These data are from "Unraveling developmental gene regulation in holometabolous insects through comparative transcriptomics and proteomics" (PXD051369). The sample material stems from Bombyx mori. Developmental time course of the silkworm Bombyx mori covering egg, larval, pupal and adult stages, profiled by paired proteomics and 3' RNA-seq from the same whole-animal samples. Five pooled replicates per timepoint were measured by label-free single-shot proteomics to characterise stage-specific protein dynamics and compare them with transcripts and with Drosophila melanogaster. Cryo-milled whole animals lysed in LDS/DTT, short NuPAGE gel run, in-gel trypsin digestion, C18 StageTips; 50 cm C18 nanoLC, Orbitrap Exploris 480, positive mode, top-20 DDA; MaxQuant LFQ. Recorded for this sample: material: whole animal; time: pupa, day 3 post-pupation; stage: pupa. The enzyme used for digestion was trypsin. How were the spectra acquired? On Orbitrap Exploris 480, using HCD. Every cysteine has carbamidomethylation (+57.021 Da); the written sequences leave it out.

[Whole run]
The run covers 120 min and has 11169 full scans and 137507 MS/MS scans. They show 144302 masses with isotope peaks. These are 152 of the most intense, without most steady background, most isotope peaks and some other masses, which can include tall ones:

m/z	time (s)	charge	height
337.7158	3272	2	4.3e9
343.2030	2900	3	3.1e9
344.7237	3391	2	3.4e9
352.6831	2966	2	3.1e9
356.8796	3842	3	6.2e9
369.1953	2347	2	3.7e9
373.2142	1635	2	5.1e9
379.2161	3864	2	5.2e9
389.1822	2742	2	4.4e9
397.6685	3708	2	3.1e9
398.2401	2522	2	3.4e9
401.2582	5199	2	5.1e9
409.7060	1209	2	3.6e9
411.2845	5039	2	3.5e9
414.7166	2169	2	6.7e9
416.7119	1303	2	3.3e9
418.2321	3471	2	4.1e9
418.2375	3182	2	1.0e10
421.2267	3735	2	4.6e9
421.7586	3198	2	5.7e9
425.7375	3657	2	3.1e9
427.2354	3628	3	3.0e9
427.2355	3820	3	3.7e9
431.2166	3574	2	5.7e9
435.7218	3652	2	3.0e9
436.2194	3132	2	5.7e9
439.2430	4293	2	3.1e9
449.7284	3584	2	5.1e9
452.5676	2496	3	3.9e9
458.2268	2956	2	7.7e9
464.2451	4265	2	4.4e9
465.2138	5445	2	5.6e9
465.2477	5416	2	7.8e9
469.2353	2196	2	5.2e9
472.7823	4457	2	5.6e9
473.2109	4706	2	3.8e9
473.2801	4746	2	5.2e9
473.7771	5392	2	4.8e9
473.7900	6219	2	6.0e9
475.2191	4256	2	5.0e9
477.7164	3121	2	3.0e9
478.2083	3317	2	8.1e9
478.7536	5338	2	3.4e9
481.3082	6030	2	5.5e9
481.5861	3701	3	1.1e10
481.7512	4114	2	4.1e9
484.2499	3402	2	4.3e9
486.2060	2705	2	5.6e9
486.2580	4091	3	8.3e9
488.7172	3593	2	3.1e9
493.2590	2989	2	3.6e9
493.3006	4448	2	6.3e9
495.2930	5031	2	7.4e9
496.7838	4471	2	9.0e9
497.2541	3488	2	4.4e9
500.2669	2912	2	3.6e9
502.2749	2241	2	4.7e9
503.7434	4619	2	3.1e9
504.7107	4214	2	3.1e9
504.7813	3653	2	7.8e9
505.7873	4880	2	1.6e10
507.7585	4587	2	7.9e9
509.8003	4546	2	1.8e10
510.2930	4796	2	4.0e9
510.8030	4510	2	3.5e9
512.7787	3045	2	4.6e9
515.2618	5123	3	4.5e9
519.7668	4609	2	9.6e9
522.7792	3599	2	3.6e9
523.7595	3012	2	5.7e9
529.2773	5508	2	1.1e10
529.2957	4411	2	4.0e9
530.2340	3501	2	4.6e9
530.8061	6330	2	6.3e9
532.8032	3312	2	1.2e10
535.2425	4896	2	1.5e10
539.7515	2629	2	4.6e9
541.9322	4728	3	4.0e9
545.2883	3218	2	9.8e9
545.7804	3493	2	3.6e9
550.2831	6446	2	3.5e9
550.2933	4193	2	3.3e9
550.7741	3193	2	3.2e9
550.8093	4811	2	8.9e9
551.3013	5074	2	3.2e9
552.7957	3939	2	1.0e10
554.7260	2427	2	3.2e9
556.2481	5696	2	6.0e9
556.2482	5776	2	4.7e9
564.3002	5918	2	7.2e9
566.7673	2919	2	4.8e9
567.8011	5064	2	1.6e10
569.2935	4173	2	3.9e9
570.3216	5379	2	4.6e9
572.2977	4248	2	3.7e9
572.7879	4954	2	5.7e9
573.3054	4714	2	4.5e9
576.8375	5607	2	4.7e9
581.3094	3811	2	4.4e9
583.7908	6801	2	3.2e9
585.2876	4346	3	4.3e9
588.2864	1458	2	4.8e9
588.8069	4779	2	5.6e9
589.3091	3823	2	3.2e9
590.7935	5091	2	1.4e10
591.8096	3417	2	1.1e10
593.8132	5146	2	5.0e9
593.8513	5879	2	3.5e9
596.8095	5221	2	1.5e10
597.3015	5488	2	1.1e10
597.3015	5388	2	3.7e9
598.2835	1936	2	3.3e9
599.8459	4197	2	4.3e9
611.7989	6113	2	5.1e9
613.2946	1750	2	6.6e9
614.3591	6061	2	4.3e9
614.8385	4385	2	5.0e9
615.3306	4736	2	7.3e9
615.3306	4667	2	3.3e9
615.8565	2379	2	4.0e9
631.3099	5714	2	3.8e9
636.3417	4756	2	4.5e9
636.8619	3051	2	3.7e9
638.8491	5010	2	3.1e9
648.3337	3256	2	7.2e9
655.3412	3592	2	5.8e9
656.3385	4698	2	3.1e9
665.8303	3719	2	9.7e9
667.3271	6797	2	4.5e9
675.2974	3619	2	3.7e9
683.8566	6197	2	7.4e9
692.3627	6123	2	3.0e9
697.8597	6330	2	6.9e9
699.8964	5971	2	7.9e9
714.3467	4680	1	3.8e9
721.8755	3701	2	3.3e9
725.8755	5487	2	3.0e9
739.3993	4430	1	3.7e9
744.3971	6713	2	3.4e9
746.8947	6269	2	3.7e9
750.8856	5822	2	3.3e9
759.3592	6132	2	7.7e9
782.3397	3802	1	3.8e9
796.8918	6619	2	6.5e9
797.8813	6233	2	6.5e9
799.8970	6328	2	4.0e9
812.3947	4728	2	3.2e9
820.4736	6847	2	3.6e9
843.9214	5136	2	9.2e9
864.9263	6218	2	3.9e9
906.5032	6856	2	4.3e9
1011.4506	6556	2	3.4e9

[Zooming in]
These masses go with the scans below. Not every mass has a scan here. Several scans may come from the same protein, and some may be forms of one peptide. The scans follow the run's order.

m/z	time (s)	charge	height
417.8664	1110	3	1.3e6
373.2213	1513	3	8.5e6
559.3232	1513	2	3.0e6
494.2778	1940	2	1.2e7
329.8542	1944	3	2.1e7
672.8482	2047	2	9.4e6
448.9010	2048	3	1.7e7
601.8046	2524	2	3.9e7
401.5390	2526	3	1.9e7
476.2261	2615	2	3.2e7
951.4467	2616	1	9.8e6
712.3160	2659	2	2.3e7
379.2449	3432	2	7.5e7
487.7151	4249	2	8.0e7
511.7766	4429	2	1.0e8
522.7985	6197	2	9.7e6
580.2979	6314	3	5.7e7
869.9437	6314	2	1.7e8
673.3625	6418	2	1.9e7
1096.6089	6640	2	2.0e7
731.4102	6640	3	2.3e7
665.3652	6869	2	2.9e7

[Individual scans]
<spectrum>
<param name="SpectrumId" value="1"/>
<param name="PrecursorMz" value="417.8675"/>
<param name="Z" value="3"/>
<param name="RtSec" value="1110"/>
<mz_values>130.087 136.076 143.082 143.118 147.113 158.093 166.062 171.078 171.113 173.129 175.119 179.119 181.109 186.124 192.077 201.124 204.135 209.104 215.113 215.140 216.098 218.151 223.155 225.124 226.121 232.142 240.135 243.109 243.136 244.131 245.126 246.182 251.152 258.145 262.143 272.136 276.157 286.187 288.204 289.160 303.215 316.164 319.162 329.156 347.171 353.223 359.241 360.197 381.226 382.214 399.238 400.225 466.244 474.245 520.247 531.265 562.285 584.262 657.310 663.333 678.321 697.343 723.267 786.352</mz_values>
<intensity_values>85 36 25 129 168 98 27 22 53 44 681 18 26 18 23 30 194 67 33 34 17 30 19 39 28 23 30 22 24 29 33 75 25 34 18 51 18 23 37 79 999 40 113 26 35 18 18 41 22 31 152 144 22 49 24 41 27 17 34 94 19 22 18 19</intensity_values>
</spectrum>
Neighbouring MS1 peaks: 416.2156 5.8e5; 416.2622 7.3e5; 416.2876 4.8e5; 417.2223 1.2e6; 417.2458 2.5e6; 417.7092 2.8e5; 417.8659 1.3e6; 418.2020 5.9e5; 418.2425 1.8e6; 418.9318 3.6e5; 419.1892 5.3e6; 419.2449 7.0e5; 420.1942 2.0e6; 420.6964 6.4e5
Assignment: AHGSLES(-18.01)GGGGAGGR (confidence 75%); or AHGSLE(-18.01)SGGGGAGGR (confidence 10%)
Source protein: BRO1 domain-containing protein (A0A8R1WH06)
Ion assignments, taking the likeliest candidate: 158.09 is y(1)-NH3; 175.12 is y(1); 181.11 is a(2); 209.10 is b(2); 215.11 is y(2)-NH3; 232.14 is y(2); 240.14 is internal GSL-H2O; 243.11 is internal GGGA; 258.15 is internal GSL; 272.14 is y(3)-NH3; 289.16 is y(3); 329.16 is y(9)++; 360.20 is y(4); 466.24 is b(5); 474.25 is y(6); 531.27 is y(7); 657.31 is y(9); 786.35 is y(10)

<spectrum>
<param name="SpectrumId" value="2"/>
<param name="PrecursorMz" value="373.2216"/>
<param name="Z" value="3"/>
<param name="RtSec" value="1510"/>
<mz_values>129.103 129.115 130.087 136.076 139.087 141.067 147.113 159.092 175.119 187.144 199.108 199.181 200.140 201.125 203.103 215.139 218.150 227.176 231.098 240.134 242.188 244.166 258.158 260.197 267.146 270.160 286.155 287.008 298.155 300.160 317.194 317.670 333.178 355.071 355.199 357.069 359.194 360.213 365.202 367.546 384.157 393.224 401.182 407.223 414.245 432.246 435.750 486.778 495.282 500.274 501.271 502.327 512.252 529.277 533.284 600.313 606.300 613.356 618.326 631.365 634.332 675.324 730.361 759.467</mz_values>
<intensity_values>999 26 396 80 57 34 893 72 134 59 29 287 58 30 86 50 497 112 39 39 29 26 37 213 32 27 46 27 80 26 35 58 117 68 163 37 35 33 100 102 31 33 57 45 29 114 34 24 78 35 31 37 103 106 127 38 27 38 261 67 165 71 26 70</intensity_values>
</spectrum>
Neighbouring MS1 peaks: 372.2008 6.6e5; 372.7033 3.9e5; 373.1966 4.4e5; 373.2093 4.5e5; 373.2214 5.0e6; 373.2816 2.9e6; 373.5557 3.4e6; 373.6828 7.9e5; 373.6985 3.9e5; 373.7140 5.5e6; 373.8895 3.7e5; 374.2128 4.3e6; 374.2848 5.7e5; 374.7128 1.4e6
Assignment: KTEKEELLK (confidence 99%)
Source protein: BRO1 domain-containing protein (A0A8R1WH06)
Ion assignments: 129.10 is y(1)-H2O; 130.09 is y(1)-NH3; 147.11 is y(1); 187.14 is y(3)++; 242.19 is y(2)-H2O; 260.20 is y(2); 300.16 is b(5)-NH3++; 359.19 is b(3); 367.55 is prec-NH3+++; 435.75 is y(7)-H2O++; 495.28 is y(8)++; 500.27 is internal KEEL; 502.33 is y(4); 613.36 is y(5)-H2O; 631.37 is y(5); 759.47 is y(6)

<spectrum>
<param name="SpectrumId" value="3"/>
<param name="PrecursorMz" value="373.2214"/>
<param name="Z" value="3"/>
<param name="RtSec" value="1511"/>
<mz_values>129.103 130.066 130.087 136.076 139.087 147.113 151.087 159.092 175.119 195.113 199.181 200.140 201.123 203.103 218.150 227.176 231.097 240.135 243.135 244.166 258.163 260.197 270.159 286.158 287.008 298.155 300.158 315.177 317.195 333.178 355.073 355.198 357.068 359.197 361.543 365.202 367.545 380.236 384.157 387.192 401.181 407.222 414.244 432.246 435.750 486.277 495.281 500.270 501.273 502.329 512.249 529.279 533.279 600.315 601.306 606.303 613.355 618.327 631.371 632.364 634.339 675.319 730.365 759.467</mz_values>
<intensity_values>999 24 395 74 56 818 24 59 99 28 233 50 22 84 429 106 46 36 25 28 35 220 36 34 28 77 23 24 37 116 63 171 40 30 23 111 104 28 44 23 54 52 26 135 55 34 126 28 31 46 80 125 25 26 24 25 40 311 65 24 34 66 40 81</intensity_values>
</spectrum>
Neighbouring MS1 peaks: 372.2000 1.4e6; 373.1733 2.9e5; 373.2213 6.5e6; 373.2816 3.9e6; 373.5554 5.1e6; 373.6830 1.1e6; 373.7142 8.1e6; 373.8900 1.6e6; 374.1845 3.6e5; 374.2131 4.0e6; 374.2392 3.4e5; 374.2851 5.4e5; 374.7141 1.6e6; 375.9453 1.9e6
The same precursor as scan 2 and at about the same time. Shared peaks include scan 2's b(3), y(1), y(2), y(4), y(5), y(6) and y(8)++.
Assignment: KTEKEELLK (confidence 99%)
Source protein: BRO1 domain-containing protein (A0A8R1WH06)
Ion assignments: 129.10 is y(1)-H2O; 130.09 is y(1)-NH3; 147.11 is y(1); 260.20 is y(2); 300.16 is b(5)-NH3++; 359.20 is b(3); 367.55 is prec-NH3+++; 380.24 is y(6)++; 387.19 is internal EKE; 435.75 is y(7)-H2O++; 486.28 is b(8)++; 495.28 is y(8)++; 502.33 is y(4); 613.36 is y(5)-H2O; 631.37 is y(5); 759.47 is y(6)

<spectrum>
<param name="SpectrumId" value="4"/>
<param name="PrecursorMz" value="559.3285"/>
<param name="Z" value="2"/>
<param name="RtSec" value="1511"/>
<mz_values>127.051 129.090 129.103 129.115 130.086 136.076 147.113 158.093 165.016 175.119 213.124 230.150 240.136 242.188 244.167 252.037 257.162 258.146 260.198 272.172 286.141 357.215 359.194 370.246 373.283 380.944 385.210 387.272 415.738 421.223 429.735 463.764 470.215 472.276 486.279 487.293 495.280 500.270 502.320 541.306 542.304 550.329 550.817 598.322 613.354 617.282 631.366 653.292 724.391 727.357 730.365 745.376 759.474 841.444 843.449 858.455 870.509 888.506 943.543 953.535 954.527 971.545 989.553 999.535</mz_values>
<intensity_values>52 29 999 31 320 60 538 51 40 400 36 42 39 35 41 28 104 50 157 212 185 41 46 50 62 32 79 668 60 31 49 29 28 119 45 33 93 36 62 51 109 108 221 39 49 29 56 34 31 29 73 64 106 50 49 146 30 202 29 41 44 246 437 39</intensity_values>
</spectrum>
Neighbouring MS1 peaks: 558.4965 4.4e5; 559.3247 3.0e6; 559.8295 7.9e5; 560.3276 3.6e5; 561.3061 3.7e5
Same neutral mass as scan 3, in a different charge state and at about the same time. Shared peaks include that scan's b(3), b(8)++, y(1), y(2), y(4), y(5), y(6) and y(8)++.
Assignment: KTEKEELLK (confidence 99%)
Source protein: BRO1 domain-containing protein (A0A8R1WH06)
Ion assignments: 129.10 is y(1)-H2O; 130.09 is y(1)-NH3; 147.11 is y(1); 213.12 is b(2)-NH3; 230.15 is b(2); 240.14 is internal EK-H2O; 242.19 is y(2)-H2O; 258.15 is internal EK; 260.20 is y(2); 359.19 is b(3); 373.28 is y(3); 421.22 is b(7)-NH3++; 429.74 is b(7)++; 486.28 is b(8)++; 487.29 is b(4); 495.28 is y(8)++; 500.27 is internal KEEL; 502.32 is y(4); 550.33 is prec-H2O++; 550.82 is prec-NH3++; 598.32 is b(5)-H2O; 613.35 is y(5)-H2O; 631.37 is y(5); 727.36 is b(6)-H2O; 745.38 is b(6); 759.47 is y(6); 841.44 is b(7)-NH3; 858.46 is b(7); 870.51 is y(7)-H2O; 888.51 is y(7); 943.54 is a(8); 953.54 is b(8)-H2O; 954.53 is b(8)-NH3; 971.55 is b(8); 989.55 is y(8)

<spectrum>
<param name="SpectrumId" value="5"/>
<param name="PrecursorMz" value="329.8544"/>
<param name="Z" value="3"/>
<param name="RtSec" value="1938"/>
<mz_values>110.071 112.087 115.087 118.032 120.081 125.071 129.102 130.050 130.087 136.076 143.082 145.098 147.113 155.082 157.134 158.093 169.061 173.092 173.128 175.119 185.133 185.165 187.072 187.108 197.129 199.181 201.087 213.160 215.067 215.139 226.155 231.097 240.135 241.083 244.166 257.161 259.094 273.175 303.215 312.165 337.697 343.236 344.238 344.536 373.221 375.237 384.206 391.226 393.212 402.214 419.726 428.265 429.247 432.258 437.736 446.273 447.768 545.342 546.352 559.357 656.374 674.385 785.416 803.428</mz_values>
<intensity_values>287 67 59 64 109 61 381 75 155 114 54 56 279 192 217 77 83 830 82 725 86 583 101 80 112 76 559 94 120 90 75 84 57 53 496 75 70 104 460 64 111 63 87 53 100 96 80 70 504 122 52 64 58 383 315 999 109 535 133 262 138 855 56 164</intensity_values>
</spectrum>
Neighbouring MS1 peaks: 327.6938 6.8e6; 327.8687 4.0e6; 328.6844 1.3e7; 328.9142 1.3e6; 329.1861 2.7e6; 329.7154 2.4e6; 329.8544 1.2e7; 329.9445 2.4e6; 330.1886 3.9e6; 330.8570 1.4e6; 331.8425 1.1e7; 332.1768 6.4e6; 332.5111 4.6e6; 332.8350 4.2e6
Assignment: LAEELEKR (confidence 99%)
Source protein: Innexin (inx, A0A8R2QY36)
Ion assignments: 112.09 is Imm-R-NH3; 157.13 is a(2); 158.09 is y(1)-NH3; 175.12 is y(1); 273.18 is y(4)++; 303.22 is y(2); 337.70 is y(5)++; 393.21 is y(6)-H2O++; 402.21 is y(6)++; 432.26 is y(3); 437.74 is y(7)++; 545.34 is y(4); 656.37 is y(5)-H2O; 674.39 is y(5); 785.42 is y(6)-H2O; 803.43 is y(6)

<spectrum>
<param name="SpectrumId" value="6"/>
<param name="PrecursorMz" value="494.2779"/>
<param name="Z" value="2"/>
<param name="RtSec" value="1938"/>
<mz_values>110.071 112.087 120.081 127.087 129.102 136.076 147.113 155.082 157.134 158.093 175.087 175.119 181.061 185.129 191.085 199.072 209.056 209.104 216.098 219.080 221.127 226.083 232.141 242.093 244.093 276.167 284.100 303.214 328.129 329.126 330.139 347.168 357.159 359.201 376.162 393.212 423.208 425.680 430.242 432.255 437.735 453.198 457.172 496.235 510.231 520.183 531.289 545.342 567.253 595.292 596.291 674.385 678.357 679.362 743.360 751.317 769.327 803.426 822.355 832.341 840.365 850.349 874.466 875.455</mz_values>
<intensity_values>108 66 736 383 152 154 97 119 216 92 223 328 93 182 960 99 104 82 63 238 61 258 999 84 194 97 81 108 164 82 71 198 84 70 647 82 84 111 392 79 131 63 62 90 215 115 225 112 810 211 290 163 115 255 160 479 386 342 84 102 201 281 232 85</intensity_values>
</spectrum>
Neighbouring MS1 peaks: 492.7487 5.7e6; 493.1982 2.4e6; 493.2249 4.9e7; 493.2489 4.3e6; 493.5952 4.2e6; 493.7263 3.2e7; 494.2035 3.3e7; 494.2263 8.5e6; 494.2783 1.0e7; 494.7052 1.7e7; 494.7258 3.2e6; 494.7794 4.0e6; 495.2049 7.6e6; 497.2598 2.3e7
Same neutral mass as scan 5, at another charge and at about the same time. Recurring here: scan 5's y(1), y(2), y(3), y(4), y(5), y(6) and y(7)++.
Assignment: LAEELEKR (confidence 99%)
Source protein: Innexin (inx, A0A8R2QY36)
Ion assignments: 112.09 is Imm-R-NH3; 157.13 is a(2); 158.09 is y(1)-NH3; 175.12 is y(1); 185.13 is b(2); 303.21 is y(2); 393.21 is y(6)-H2O++; 432.26 is y(3); 437.74 is y(7)++; 545.34 is y(4); 674.39 is y(5); 803.43 is y(6); 874.47 is y(7)

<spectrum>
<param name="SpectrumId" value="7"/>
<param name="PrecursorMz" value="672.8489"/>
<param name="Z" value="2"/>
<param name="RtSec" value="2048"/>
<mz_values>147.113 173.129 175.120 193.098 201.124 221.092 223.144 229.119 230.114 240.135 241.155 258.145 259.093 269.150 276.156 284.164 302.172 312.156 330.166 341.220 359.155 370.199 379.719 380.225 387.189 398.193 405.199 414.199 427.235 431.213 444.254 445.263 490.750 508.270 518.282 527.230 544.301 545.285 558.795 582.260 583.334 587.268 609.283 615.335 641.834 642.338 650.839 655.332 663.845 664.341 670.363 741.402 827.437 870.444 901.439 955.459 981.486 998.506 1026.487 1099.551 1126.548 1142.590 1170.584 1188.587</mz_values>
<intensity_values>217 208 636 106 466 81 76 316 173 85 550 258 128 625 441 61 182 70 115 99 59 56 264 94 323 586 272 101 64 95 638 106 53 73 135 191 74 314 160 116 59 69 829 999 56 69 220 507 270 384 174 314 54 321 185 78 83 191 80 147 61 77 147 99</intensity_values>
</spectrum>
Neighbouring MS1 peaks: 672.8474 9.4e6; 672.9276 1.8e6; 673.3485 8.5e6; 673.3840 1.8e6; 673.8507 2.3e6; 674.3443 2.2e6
Assignment: DLTQEASRPATR (confidence 99%)
Source protein: BRO1 domain-containing protein (A0A8R1WH06)
Ion assignments: 175.12 is y(1); 201.12 is a(2); 229.12 is b(2); 230.11 is internal TQ; 302.17 is a(3); 312.16 is b(3)-H2O; 330.17 is b(3); 359.16 is internal TQE; 379.72 is y(7)++; 427.24 is y(4)-NH3; 444.25 is y(4); 490.75 is b(9)-H2O++; 508.27 is y(9)++; 558.80 is y(10)++; 583.33 is y(5)-NH3; 587.27 is b(5); 615.34 is y(11)++; 663.85 is prec-H2O++; 664.34 is prec-NH3++; 670.36 is y(6)-NH3; 741.40 is y(7)-NH3; 870.44 is y(8)-NH3; 901.44 is b(8); 998.51 is b(9); 1099.55 is y(10)-NH3; 1142.59 is a(11); 1170.58 is b(11)

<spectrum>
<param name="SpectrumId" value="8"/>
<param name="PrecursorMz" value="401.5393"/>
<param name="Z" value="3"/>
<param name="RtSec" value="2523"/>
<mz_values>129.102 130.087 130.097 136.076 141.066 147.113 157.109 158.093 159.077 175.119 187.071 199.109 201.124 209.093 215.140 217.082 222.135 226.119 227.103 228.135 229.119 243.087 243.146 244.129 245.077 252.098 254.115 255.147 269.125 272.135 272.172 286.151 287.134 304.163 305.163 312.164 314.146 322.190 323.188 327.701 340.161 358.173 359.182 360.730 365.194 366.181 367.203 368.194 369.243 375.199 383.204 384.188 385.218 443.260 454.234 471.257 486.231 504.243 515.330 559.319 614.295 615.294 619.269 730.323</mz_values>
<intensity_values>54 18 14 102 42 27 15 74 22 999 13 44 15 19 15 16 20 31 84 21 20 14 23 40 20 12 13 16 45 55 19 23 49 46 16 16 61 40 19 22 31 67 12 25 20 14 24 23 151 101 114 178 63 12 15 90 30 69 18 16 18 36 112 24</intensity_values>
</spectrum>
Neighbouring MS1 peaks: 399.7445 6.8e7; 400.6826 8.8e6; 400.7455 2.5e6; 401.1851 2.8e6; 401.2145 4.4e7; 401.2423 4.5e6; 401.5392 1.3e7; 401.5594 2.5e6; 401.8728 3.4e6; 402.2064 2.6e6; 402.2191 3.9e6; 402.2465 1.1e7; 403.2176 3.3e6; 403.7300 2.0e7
Assignment: NKDILDEAER (confidence 99%)
Source protein: BRO1 domain-containing protein (A0A8R1WH06)
Ion assignments: 157.11 is y(1)-H2O; 158.09 is y(1)-NH3; 175.12 is y(1); 201.12 is internal DI-CO; 217.08 is internal DE-CO; 226.12 is b(2)-NH3; 229.12 is internal DI; 243.15 is b(2); 244.13 is internal KD; 245.08 is internal DE; 286.15 is y(2)-H2O; 287.13 is y(2)-NH3; 304.16 is y(2); 340.16 is b(3)-H2O; 358.17 is b(3); 375.20 is y(3); 443.26 is a(4); 454.23 is b(4)-NH3; 471.26 is b(4); 486.23 is y(4)-H2O; 504.24 is y(4); 619.27 is y(5)

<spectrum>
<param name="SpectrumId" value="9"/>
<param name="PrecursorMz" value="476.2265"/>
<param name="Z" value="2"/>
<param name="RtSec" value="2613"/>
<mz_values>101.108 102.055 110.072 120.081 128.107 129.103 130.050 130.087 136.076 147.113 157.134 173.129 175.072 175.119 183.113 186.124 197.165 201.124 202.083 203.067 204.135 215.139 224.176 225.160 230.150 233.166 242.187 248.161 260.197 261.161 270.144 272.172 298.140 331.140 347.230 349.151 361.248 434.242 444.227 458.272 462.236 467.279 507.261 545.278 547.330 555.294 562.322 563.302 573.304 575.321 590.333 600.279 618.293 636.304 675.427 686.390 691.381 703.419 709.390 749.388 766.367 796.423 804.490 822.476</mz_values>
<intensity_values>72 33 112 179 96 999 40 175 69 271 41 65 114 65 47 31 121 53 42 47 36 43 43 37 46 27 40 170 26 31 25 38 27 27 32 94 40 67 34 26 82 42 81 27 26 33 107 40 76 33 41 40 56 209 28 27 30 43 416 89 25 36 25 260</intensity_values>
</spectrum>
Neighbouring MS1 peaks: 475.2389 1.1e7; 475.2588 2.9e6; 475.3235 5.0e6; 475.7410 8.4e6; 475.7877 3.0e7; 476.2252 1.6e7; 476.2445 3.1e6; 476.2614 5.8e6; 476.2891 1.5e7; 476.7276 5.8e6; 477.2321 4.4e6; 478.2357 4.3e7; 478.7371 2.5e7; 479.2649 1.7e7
Assignment: DSIECSLK (confidence 99%)
Source protein: BRO1 domain-containing protein (A0A8R1WH06)
Ion assignments: 101.11 is Imm-K; 102.06 is Imm-E; 129.10 is y(1)-H2O; 130.09 is y(1)-NH3; 147.11 is y(1); 175.07 is a(2); 203.07 is b(2); 242.19 is y(2)-H2O; 260.20 is y(2); 298.14 is b(3)-H2O; 347.23 is y(3); 507.26 is y(4); 618.29 is y(5)-H2O; 636.30 is y(5); 749.39 is y(6)

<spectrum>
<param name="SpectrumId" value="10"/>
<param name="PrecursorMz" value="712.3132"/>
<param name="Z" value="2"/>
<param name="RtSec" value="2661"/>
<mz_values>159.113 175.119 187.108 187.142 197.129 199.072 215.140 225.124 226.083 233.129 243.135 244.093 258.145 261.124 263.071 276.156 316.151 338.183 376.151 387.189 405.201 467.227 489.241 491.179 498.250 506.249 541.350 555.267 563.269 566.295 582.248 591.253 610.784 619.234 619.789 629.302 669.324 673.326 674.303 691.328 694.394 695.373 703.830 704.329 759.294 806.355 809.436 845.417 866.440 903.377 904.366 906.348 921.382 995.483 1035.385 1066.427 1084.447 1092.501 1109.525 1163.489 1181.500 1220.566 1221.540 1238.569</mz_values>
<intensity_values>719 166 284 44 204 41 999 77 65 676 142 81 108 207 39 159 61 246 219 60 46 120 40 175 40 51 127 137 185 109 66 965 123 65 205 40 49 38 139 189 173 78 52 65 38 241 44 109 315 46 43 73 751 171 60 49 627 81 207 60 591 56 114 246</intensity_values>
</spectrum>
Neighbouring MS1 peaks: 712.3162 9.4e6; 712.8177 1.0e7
Assignment: ELPYDDQGTEEK (confidence 99%)
Source protein: Innexin (inx, A0A8R2QY36)
Ion assignments: 215.14 is a(2); 225.12 is b(2)-H2O; 233.13 is internal PY-CO; 243.14 is b(2); 244.09 is internal DQ; 258.15 is y(2)-H2O; 261.12 is internal PY; 276.16 is y(2); 376.15 is internal PYD; 387.19 is y(3)-H2O; 405.20 is y(3); 491.18 is internal PYDD; 506.25 is y(4); 563.27 is y(5); 582.25 is y(10)-H2O++; 591.25 is y(10)++; 619.23 is internal PYDDQ; 674.30 is y(6)-NH3; 691.33 is y(6); 806.36 is y(7); 903.38 is y(8)-H2O; 921.38 is y(8); 1066.43 is y(9)-H2O; 1084.45 is y(9); 1163.49 is y(10)-H2O; 1181.50 is y(10)

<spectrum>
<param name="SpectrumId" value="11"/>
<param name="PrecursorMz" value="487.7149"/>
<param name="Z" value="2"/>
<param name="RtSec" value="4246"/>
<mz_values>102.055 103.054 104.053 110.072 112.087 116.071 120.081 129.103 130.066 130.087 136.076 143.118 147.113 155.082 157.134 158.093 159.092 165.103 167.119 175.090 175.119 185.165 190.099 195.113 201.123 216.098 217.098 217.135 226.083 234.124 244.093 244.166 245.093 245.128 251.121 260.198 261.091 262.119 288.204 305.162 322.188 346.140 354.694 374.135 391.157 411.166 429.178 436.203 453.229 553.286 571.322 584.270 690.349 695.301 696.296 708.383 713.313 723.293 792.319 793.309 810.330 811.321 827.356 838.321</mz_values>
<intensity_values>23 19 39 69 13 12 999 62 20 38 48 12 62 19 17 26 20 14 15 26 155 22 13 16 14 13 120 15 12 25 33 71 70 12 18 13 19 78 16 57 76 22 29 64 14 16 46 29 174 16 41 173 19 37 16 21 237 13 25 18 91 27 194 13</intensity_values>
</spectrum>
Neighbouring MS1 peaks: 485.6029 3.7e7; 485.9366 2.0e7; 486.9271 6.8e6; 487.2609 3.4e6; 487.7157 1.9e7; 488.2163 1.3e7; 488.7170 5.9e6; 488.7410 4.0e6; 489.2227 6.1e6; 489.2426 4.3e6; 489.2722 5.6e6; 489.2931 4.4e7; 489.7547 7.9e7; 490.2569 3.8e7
Assignment: FNEMMFR (confidence 99%)
Source protein: Innexin (inx, A0A8R2QY36)
Ion assignments: 102.06 is Imm-E; 104.05 is Imm-M; 112.09 is Imm-R-NH3; 120.08 is Imm-F; 158.09 is y(1)-NH3; 175.12 is y(1); 216.10 is internal NE-CO; 226.08 is internal NE-H2O; 234.12 is a(2); 244.09 is internal NE; 245.09 is b(2)-NH3; 261.09 is internal EM; 262.12 is b(2); 305.16 is y(2)-NH3; 322.19 is y(2); 374.14 is b(3)-NH3; 436.20 is y(3)-NH3; 453.23 is y(3); 584.27 is y(4); 695.30 is y(5)-H2O; 713.31 is y(5); 810.33 is y(6)-NH3; 827.36 is y(6)

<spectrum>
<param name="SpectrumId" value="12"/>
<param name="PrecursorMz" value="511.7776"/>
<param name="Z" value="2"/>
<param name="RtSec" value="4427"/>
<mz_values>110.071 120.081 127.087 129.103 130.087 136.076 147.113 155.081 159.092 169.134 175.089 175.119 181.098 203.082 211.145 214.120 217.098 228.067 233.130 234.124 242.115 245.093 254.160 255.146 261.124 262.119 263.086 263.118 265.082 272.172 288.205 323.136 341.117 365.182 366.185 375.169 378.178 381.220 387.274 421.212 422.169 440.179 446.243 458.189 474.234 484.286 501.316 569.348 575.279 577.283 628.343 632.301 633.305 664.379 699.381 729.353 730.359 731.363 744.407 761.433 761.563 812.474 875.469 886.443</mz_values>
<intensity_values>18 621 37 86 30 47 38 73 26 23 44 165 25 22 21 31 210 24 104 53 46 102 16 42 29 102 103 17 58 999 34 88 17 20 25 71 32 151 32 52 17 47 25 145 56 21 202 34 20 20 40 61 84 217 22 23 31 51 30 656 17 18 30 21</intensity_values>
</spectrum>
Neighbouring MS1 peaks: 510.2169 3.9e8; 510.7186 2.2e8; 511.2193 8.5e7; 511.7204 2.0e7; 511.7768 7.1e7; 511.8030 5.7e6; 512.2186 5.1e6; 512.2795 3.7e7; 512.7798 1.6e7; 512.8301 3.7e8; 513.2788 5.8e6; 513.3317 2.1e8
Assignment: FNPYNVIR (confidence 99%)
Source protein: Innexin (inx, A0A8R2QY36)
Ion assignments: 120.08 is Imm-F; 136.08 is Imm-Y; 175.12 is y(1); 214.12 is internal NV; 233.13 is internal PY-CO; 234.12 is a(2); 245.09 is b(2)-NH3; 261.12 is internal PY; 262.12 is b(2); 288.21 is y(2); 375.17 is internal NPY; 381.22 is y(6)++; 387.27 is y(3); 474.23 is internal PYNV; 484.29 is y(4)-NH3; 501.32 is y(4); 664.38 is y(5); 744.41 is y(6)-NH3; 761.43 is y(6); 875.47 is y(7)

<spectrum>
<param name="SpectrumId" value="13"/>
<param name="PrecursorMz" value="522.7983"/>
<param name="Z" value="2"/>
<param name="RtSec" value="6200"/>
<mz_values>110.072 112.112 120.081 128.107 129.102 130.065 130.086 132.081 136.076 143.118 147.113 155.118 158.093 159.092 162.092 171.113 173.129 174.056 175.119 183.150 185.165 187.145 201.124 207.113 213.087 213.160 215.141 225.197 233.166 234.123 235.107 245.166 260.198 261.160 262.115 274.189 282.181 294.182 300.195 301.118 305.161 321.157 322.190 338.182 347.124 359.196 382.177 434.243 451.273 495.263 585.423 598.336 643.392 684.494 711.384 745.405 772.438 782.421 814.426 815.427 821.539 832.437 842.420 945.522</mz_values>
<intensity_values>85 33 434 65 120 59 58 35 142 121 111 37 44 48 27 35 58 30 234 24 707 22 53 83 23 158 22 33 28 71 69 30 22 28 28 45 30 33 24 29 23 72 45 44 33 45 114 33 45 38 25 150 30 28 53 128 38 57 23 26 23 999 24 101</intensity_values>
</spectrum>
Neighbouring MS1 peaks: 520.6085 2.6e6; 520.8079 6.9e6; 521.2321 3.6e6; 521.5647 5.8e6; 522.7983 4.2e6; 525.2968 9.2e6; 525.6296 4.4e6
Assignment: VISFFLYR (confidence 99%)
Source protein: Innexin (inx, A0A8R2QY36)
Ion assignments: 120.08 is Imm-F; 136.08 is Imm-Y; 158.09 is y(1)-NH3; 173.13 is internal IS-CO; 175.12 is y(1); 185.17 is a(2); 201.12 is internal IS; 207.11 is internal SF-CO; 213.16 is b(2); 233.17 is internal FL-CO; 235.11 is internal SF; 261.16 is internal FL; 282.18 is b(3)-H2O; 300.20 is b(3); 321.16 is y(2)-NH3; 338.18 is y(2); 382.18 is internal SFF; 434.24 is y(3)-NH3; 495.26 is internal ISFF; 598.34 is y(4); 745.41 is y(5); 814.43 is y(6)-H2O; 832.44 is y(6); 945.52 is y(7)

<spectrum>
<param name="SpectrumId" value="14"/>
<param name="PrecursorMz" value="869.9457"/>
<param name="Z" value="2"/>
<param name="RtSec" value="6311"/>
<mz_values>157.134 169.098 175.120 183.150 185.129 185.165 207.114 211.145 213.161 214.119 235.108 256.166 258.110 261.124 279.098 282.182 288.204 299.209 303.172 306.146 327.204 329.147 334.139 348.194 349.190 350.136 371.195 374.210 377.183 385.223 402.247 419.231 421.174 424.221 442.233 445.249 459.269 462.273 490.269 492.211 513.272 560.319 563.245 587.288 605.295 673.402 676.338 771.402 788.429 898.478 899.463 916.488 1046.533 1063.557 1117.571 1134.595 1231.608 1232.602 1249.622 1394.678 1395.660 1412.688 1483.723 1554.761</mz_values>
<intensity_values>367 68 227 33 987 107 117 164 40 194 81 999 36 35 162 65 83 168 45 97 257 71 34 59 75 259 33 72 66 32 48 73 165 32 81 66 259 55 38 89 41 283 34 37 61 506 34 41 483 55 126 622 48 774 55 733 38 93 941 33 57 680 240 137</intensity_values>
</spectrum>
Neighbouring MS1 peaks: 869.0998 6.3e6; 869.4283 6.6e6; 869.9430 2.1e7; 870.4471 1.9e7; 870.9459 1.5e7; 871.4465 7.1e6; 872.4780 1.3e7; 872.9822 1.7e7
Assignment: LAAAYDAFQDLTGNLR (confidence 99%)
Source protein: BRO1 domain-containing protein (A0A8R1WH06)
Ion assignments: 157.13 is a(2); 175.12 is y(1); 185.13 is b(2); 207.11 is internal AY-CO; 214.12 is internal AAA; 235.11 is internal AY; 256.17 is b(3); 279.10 is internal YD; 288.20 is y(2); 299.21 is a(4); 306.15 is internal AAY; 327.20 is b(4); 334.14 is internal DAF; 350.14 is internal AYD; 377.18 is internal AAAY; 385.22 is y(3)-NH3; 402.25 is y(3); 421.17 is internal AAYD; 459.27 is y(4); 462.27 is a(5); 490.27 is b(5); 560.32 is y(5); 587.29 is b(6)-H2O; 605.30 is b(6); 673.40 is y(6); 676.34 is b(7); 771.40 is y(7)-NH3; 788.43 is y(7); 898.48 is y(8)-H2O; 899.46 is y(8)-NH3; 916.49 is y(8); 1046.53 is y(9)-NH3; 1063.56 is y(9); 1117.57 is y(10)-NH3; 1134.60 is y(10); 1231.61 is y(11)-H2O; 1232.60 is y(11)-NH3; 1249.62 is y(11); 1394.68 is y(12)-H2O; 1395.66 is y(12)-NH3; 1412.69 is y(12); 1483.72 is y(13); 1554.76 is y(14)

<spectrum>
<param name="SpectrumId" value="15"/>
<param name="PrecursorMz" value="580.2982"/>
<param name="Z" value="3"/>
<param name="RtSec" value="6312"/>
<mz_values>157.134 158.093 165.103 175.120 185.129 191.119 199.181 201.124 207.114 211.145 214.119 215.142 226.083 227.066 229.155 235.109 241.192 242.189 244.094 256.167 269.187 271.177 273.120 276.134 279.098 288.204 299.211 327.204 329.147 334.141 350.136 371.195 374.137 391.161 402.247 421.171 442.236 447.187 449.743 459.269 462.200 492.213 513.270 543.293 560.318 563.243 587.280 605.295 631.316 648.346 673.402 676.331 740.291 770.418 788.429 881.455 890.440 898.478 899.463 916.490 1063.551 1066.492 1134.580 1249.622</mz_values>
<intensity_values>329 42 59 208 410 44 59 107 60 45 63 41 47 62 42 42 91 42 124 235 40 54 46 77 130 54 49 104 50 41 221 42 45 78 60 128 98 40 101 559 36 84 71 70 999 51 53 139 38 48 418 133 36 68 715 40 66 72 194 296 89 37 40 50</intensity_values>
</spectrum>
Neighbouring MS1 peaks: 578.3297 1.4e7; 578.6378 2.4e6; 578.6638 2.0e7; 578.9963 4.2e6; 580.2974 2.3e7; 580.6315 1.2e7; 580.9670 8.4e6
The same neutral mass as scan 14, at another charge and at about the same time. The peaks in common include scan 14's y(3), y(4), y(5), y(6), y(7), y(8), y(9) and y(11).
Assignment: LAAAYDAFQDLTGNLR (confidence 99%)
Source protein: BRO1 domain-containing protein (A0A8R1WH06)
Ion assignments: 157.13 is a(2); 158.09 is y(1)-NH3; 175.12 is y(1); 185.13 is b(2); 207.11 is internal AY-CO; 214.12 is internal AAA; 215.14 is internal LT; 235.11 is internal AY; 244.09 is internal QD; 256.17 is b(3); 271.18 is y(2)-NH3; 273.12 is internal TGN; 276.13 is internal FQ; 279.10 is internal YD; 288.20 is y(2); 299.21 is a(4); 327.20 is b(4); 334.14 is internal DAF; 350.14 is internal AYD; 391.16 is internal FQD; 402.25 is y(3); 421.17 is internal AAYD; 449.74 is y(8)-H2O++; 459.27 is y(4); 462.20 is internal DAFQ; 543.29 is y(5)-NH3; 560.32 is y(5); 587.28 is b(6)-H2O; 605.30 is b(6); 673.40 is y(6); 676.33 is b(7); 770.42 is y(7)-H2O; 788.43 is y(7); 898.48 is y(8)-H2O; 899.46 is y(8)-NH3; 916.49 is y(8); 1063.55 is y(9); 1066.49 is b(10); 1249.62 is y(11)

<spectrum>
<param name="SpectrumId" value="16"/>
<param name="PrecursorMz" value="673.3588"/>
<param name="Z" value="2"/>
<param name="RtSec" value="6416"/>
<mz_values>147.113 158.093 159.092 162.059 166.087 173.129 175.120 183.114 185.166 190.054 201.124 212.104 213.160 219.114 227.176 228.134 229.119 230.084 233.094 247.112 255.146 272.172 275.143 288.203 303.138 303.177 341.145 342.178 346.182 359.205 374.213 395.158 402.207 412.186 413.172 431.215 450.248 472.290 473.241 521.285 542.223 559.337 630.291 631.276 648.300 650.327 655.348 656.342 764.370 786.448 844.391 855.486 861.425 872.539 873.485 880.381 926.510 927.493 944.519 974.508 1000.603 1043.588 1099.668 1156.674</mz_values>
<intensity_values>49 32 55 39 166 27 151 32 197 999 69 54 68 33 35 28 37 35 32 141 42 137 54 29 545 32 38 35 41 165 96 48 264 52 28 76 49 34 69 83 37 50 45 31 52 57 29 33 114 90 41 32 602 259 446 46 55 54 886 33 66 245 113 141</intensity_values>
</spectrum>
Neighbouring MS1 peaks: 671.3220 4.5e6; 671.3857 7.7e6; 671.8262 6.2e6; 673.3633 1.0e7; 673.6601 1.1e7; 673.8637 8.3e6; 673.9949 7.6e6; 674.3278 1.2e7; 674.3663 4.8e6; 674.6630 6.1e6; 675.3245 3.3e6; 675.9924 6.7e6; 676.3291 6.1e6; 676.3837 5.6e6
Assignment: (+42.01)-M(+15.99)LVASLNSLSPR (confidence 99%)
Source protein: Innexin (inx, A0A8R2QY36)
Ion assignments: 158.09 is y(1)-NH3; 162.06 is a(1); 173.13 is internal SL-CO; 175.12 is y(1); 183.11 is internal SL-H2O; 185.17 is internal LV-CO; 190.05 is b(1); 201.12 is internal SL; 213.16 is internal LV; 228.13 is internal LN; 255.15 is y(2)-NH3; 272.17 is y(2); 275.14 is a(2); 303.14 is b(2); 342.18 is y(3)-NH3; 359.21 is y(3); 374.21 is a(3); 402.21 is b(3); 472.29 is y(4); 473.24 is b(4); 655.35 is b(6)-H2O; 656.34 is y(6)-NH3; 786.45 is y(7); 873.49 is y(8); 926.51 is y(9)-H2O; 927.49 is y(9)-NH3; 944.52 is y(9); 1043.59 is y(10); 1156.67 is y(11)
Probable co-eluting peptide: VM(+15.99)VQPINLIFR (2+, m/z 673.39): 247.11 is b(2); 346.18 is b(3); 872.54 is y(7); 1000.60 is y(8); 1099.67 is y(9)

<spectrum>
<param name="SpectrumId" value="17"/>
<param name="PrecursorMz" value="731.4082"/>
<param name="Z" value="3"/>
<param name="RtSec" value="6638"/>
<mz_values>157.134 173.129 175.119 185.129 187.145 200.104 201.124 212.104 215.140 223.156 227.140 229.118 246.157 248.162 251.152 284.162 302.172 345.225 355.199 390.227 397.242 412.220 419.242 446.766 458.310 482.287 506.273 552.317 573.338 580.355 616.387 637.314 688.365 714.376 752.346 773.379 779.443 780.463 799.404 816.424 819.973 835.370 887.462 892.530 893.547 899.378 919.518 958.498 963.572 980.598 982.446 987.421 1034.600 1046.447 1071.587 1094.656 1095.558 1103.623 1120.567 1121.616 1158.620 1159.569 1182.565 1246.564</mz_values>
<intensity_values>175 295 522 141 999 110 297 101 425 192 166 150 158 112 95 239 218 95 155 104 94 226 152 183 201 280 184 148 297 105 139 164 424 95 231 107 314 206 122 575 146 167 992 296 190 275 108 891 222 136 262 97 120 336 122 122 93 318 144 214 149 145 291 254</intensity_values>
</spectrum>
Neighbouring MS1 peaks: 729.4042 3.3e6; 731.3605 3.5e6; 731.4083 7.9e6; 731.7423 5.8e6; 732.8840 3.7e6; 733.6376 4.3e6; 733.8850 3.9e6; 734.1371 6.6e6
Assignment: ALGPLQAQLAASLAAQDDLVAR (confidence 99%)
Source protein: BRO1 domain-containing protein (A0A8R1WH06)
Ion assignments: 157.13 is a(2); 173.13 is internal SL-CO; 175.12 is y(1); 185.13 is b(2); 200.10 is internal QA; 201.12 is internal SL; 229.12 is internal DL; 246.16 is y(2); 345.23 is y(3); 458.31 is y(4); 573.34 is y(5); 688.37 is y(6); 779.44 is b(8); 799.40 is y(7)-NH3; 816.42 is y(7); 887.46 is y(8); 892.53 is b(9); 958.50 is y(9); 963.57 is b(10); 1034.60 is b(11); 1071.59 is y(10); 1103.62 is b(12)-H2O; 1158.62 is y(11)
Probable co-eluting peptide: TLSLFM(+15.99)DMSPFR (2+, m/z 730.85): 215.14 is b(2); 302.17 is b(3); 419.24 is y(3); 506.27 is y(4); 637.31 is y(5); 752.35 is y(6); 899.38 is y(7); 1046.45 is y(8); 1246.56 is y(10)

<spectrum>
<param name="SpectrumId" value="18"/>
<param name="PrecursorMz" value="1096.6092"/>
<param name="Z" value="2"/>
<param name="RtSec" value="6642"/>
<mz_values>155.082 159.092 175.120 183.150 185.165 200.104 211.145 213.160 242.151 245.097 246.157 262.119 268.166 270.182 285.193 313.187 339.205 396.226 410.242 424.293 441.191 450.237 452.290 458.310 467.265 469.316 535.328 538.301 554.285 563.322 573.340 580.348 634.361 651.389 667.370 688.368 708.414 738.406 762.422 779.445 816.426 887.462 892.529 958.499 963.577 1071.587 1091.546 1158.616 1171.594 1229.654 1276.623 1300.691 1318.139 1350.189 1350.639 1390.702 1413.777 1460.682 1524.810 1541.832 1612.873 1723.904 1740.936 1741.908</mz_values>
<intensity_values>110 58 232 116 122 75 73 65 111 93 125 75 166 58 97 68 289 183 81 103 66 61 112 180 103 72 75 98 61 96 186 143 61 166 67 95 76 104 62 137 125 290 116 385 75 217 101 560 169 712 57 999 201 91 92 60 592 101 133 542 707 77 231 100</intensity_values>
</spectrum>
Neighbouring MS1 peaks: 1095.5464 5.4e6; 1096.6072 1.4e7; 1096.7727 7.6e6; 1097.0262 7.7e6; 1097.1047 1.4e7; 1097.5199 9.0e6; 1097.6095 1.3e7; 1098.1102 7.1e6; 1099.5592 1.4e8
Same neutral mass as scan 17, in a different charge state and at about the same time. The peaks in common include scan 17's y(4), y(5), y(6), y(7), y(8), y(9), y(10) and y(11).
Assignment: ALGPLQAQLAASLAAQDDLVAR (confidence 99%)
Source protein: BRO1 domain-containing protein (A0A8R1WH06)
Ion assignments: 155.08 is internal GP; 175.12 is y(1); 183.15 is internal PL-CO; 185.17 is internal LV-CO; 200.10 is internal QA; 211.15 is internal PL; 213.16 is internal LV; 242.15 is b(3); 246.16 is y(2); 268.17 is internal LGP; 313.19 is internal LQA; 339.21 is b(4); 396.23 is internal GPLQ; 410.24 is internal PLQA; 424.29 is a(5); 452.29 is b(5); 458.31 is y(4); 538.30 is internal PLQAQ; 563.32 is b(6)-NH3; 573.34 is y(5); 580.35 is b(6); 634.36 is b(7)-NH3; 651.39 is b(7); 688.37 is y(6); 762.42 is b(8)-NH3; 779.45 is b(8); 816.43 is y(7); 887.46 is y(8); 892.53 is b(9); 958.50 is y(9); 1071.59 is y(10); 1158.62 is y(11); 1229.65 is y(12); 1300.69 is y(13); 1413.78 is y(14); 1524.81 is y(15)-NH3; 1541.83 is y(15); 1612.87 is y(16); 1723.90 is y(17)-NH3; 1740.94 is y(17)

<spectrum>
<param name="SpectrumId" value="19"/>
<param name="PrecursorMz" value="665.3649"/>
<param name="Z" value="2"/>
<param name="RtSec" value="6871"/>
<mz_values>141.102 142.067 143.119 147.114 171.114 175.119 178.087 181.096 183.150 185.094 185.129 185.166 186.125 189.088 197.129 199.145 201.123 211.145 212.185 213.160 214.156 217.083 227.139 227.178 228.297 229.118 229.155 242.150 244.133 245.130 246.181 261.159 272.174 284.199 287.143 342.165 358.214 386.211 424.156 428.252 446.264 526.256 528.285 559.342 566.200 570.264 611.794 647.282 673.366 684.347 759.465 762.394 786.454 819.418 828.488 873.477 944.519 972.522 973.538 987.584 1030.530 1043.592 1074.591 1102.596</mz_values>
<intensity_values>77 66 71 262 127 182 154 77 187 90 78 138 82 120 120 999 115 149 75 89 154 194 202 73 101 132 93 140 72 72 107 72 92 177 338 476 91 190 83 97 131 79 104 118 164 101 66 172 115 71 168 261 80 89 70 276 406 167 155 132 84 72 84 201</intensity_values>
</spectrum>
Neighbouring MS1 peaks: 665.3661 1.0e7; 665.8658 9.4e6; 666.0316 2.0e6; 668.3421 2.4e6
Compared with scan 16, this peptide measures about 15.99 Da lighter. Recurring here: scan 16's y(1), y(2), y(7), y(8), y(9) and y(10). Moved by the same mass: scan 16's b(2) to 287.14, b(3) to 386.21.
Assignment: (+42.01)-MLVASLNSLSPR (confidence 99%)
Source protein: Innexin (inx, A0A8R2QY36)
Ion assignments: 175.12 is y(1); 272.17 is y(2); 287.14 is b(2); 358.21 is a(3); 386.21 is b(3); 673.37 is y(6); 786.45 is y(7); 873.48 is y(8); 944.52 is y(9); 1043.59 is y(10)

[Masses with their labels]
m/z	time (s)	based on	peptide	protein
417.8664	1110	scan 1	AHGSLES(-18.01)GGGGAGGR (site uncertain)	BRO1 domain-containing protein (A0A8R1WH06)
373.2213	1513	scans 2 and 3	KTEKEELLK	BRO1 domain-containing protein (A0A8R1WH06)
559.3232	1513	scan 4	KTEKEELLK	BRO1 domain-containing protein (A0A8R1WH06)
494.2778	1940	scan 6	LAEELEKR	inx
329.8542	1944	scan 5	LAEELEKR	inx
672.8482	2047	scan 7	DLTQEASRPATR	BRO1 domain-containing protein (A0A8R1WH06)
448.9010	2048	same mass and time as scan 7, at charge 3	DLTQEASRPATR	BRO1 domain-containing protein (A0A8R1WH06)
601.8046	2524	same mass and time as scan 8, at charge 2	NKDILDEAER	BRO1 domain-containing protein (A0A8R1WH06)
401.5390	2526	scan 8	NKDILDEAER	BRO1 domain-containing protein (A0A8R1WH06)
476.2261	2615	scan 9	DSIECSLK	BRO1 domain-containing protein (A0A8R1WH06)
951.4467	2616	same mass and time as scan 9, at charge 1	DSIECSLK	BRO1 domain-containing protein (A0A8R1WH06)
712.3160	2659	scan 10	ELPYDDQGTEEK	inx
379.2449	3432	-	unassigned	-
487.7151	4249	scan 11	FNEMMFR	inx
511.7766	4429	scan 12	FNPYNVIR	inx
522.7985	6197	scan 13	VISFFLYR	inx
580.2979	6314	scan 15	LAAAYDAFQDLTGNLR	BRO1 domain-containing protein (A0A8R1WH06)
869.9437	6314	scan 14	LAAAYDAFQDLTGNLR	BRO1 domain-containing protein (A0A8R1WH06)
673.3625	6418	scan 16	(+42.01)-M(+15.99)LVASLNSLSPR	inx
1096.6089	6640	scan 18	ALGPLQAQLAASLAAQDDLVAR	BRO1 domain-containing protein (A0A8R1WH06)
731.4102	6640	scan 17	ALGPLQAQLAASLAAQDDLVAR	BRO1 domain-containing protein (A0A8R1WH06)
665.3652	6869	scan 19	(+42.01)-MLVASLNSLSPR	inx

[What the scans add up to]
- Scans 1, 2, 3, 4, 7, 8, 9, 14, 15, 17 and 18: 7 peptides of BRO1 domain-containing protein (A0A8R1WH06). These scans cover residues 445-454, 564-571, 604-625, 629-643, 650-665 and 693-713 of its 825 residues.
- Scans 5, 6, 10, 11, 12, 13, 16 and 19: 6 peptides of Innexin (inx, A0A8R2QY36). These scans cover residues 1-12, 308-315, 320-326, 333-340 and 372-391 of its 417 residues.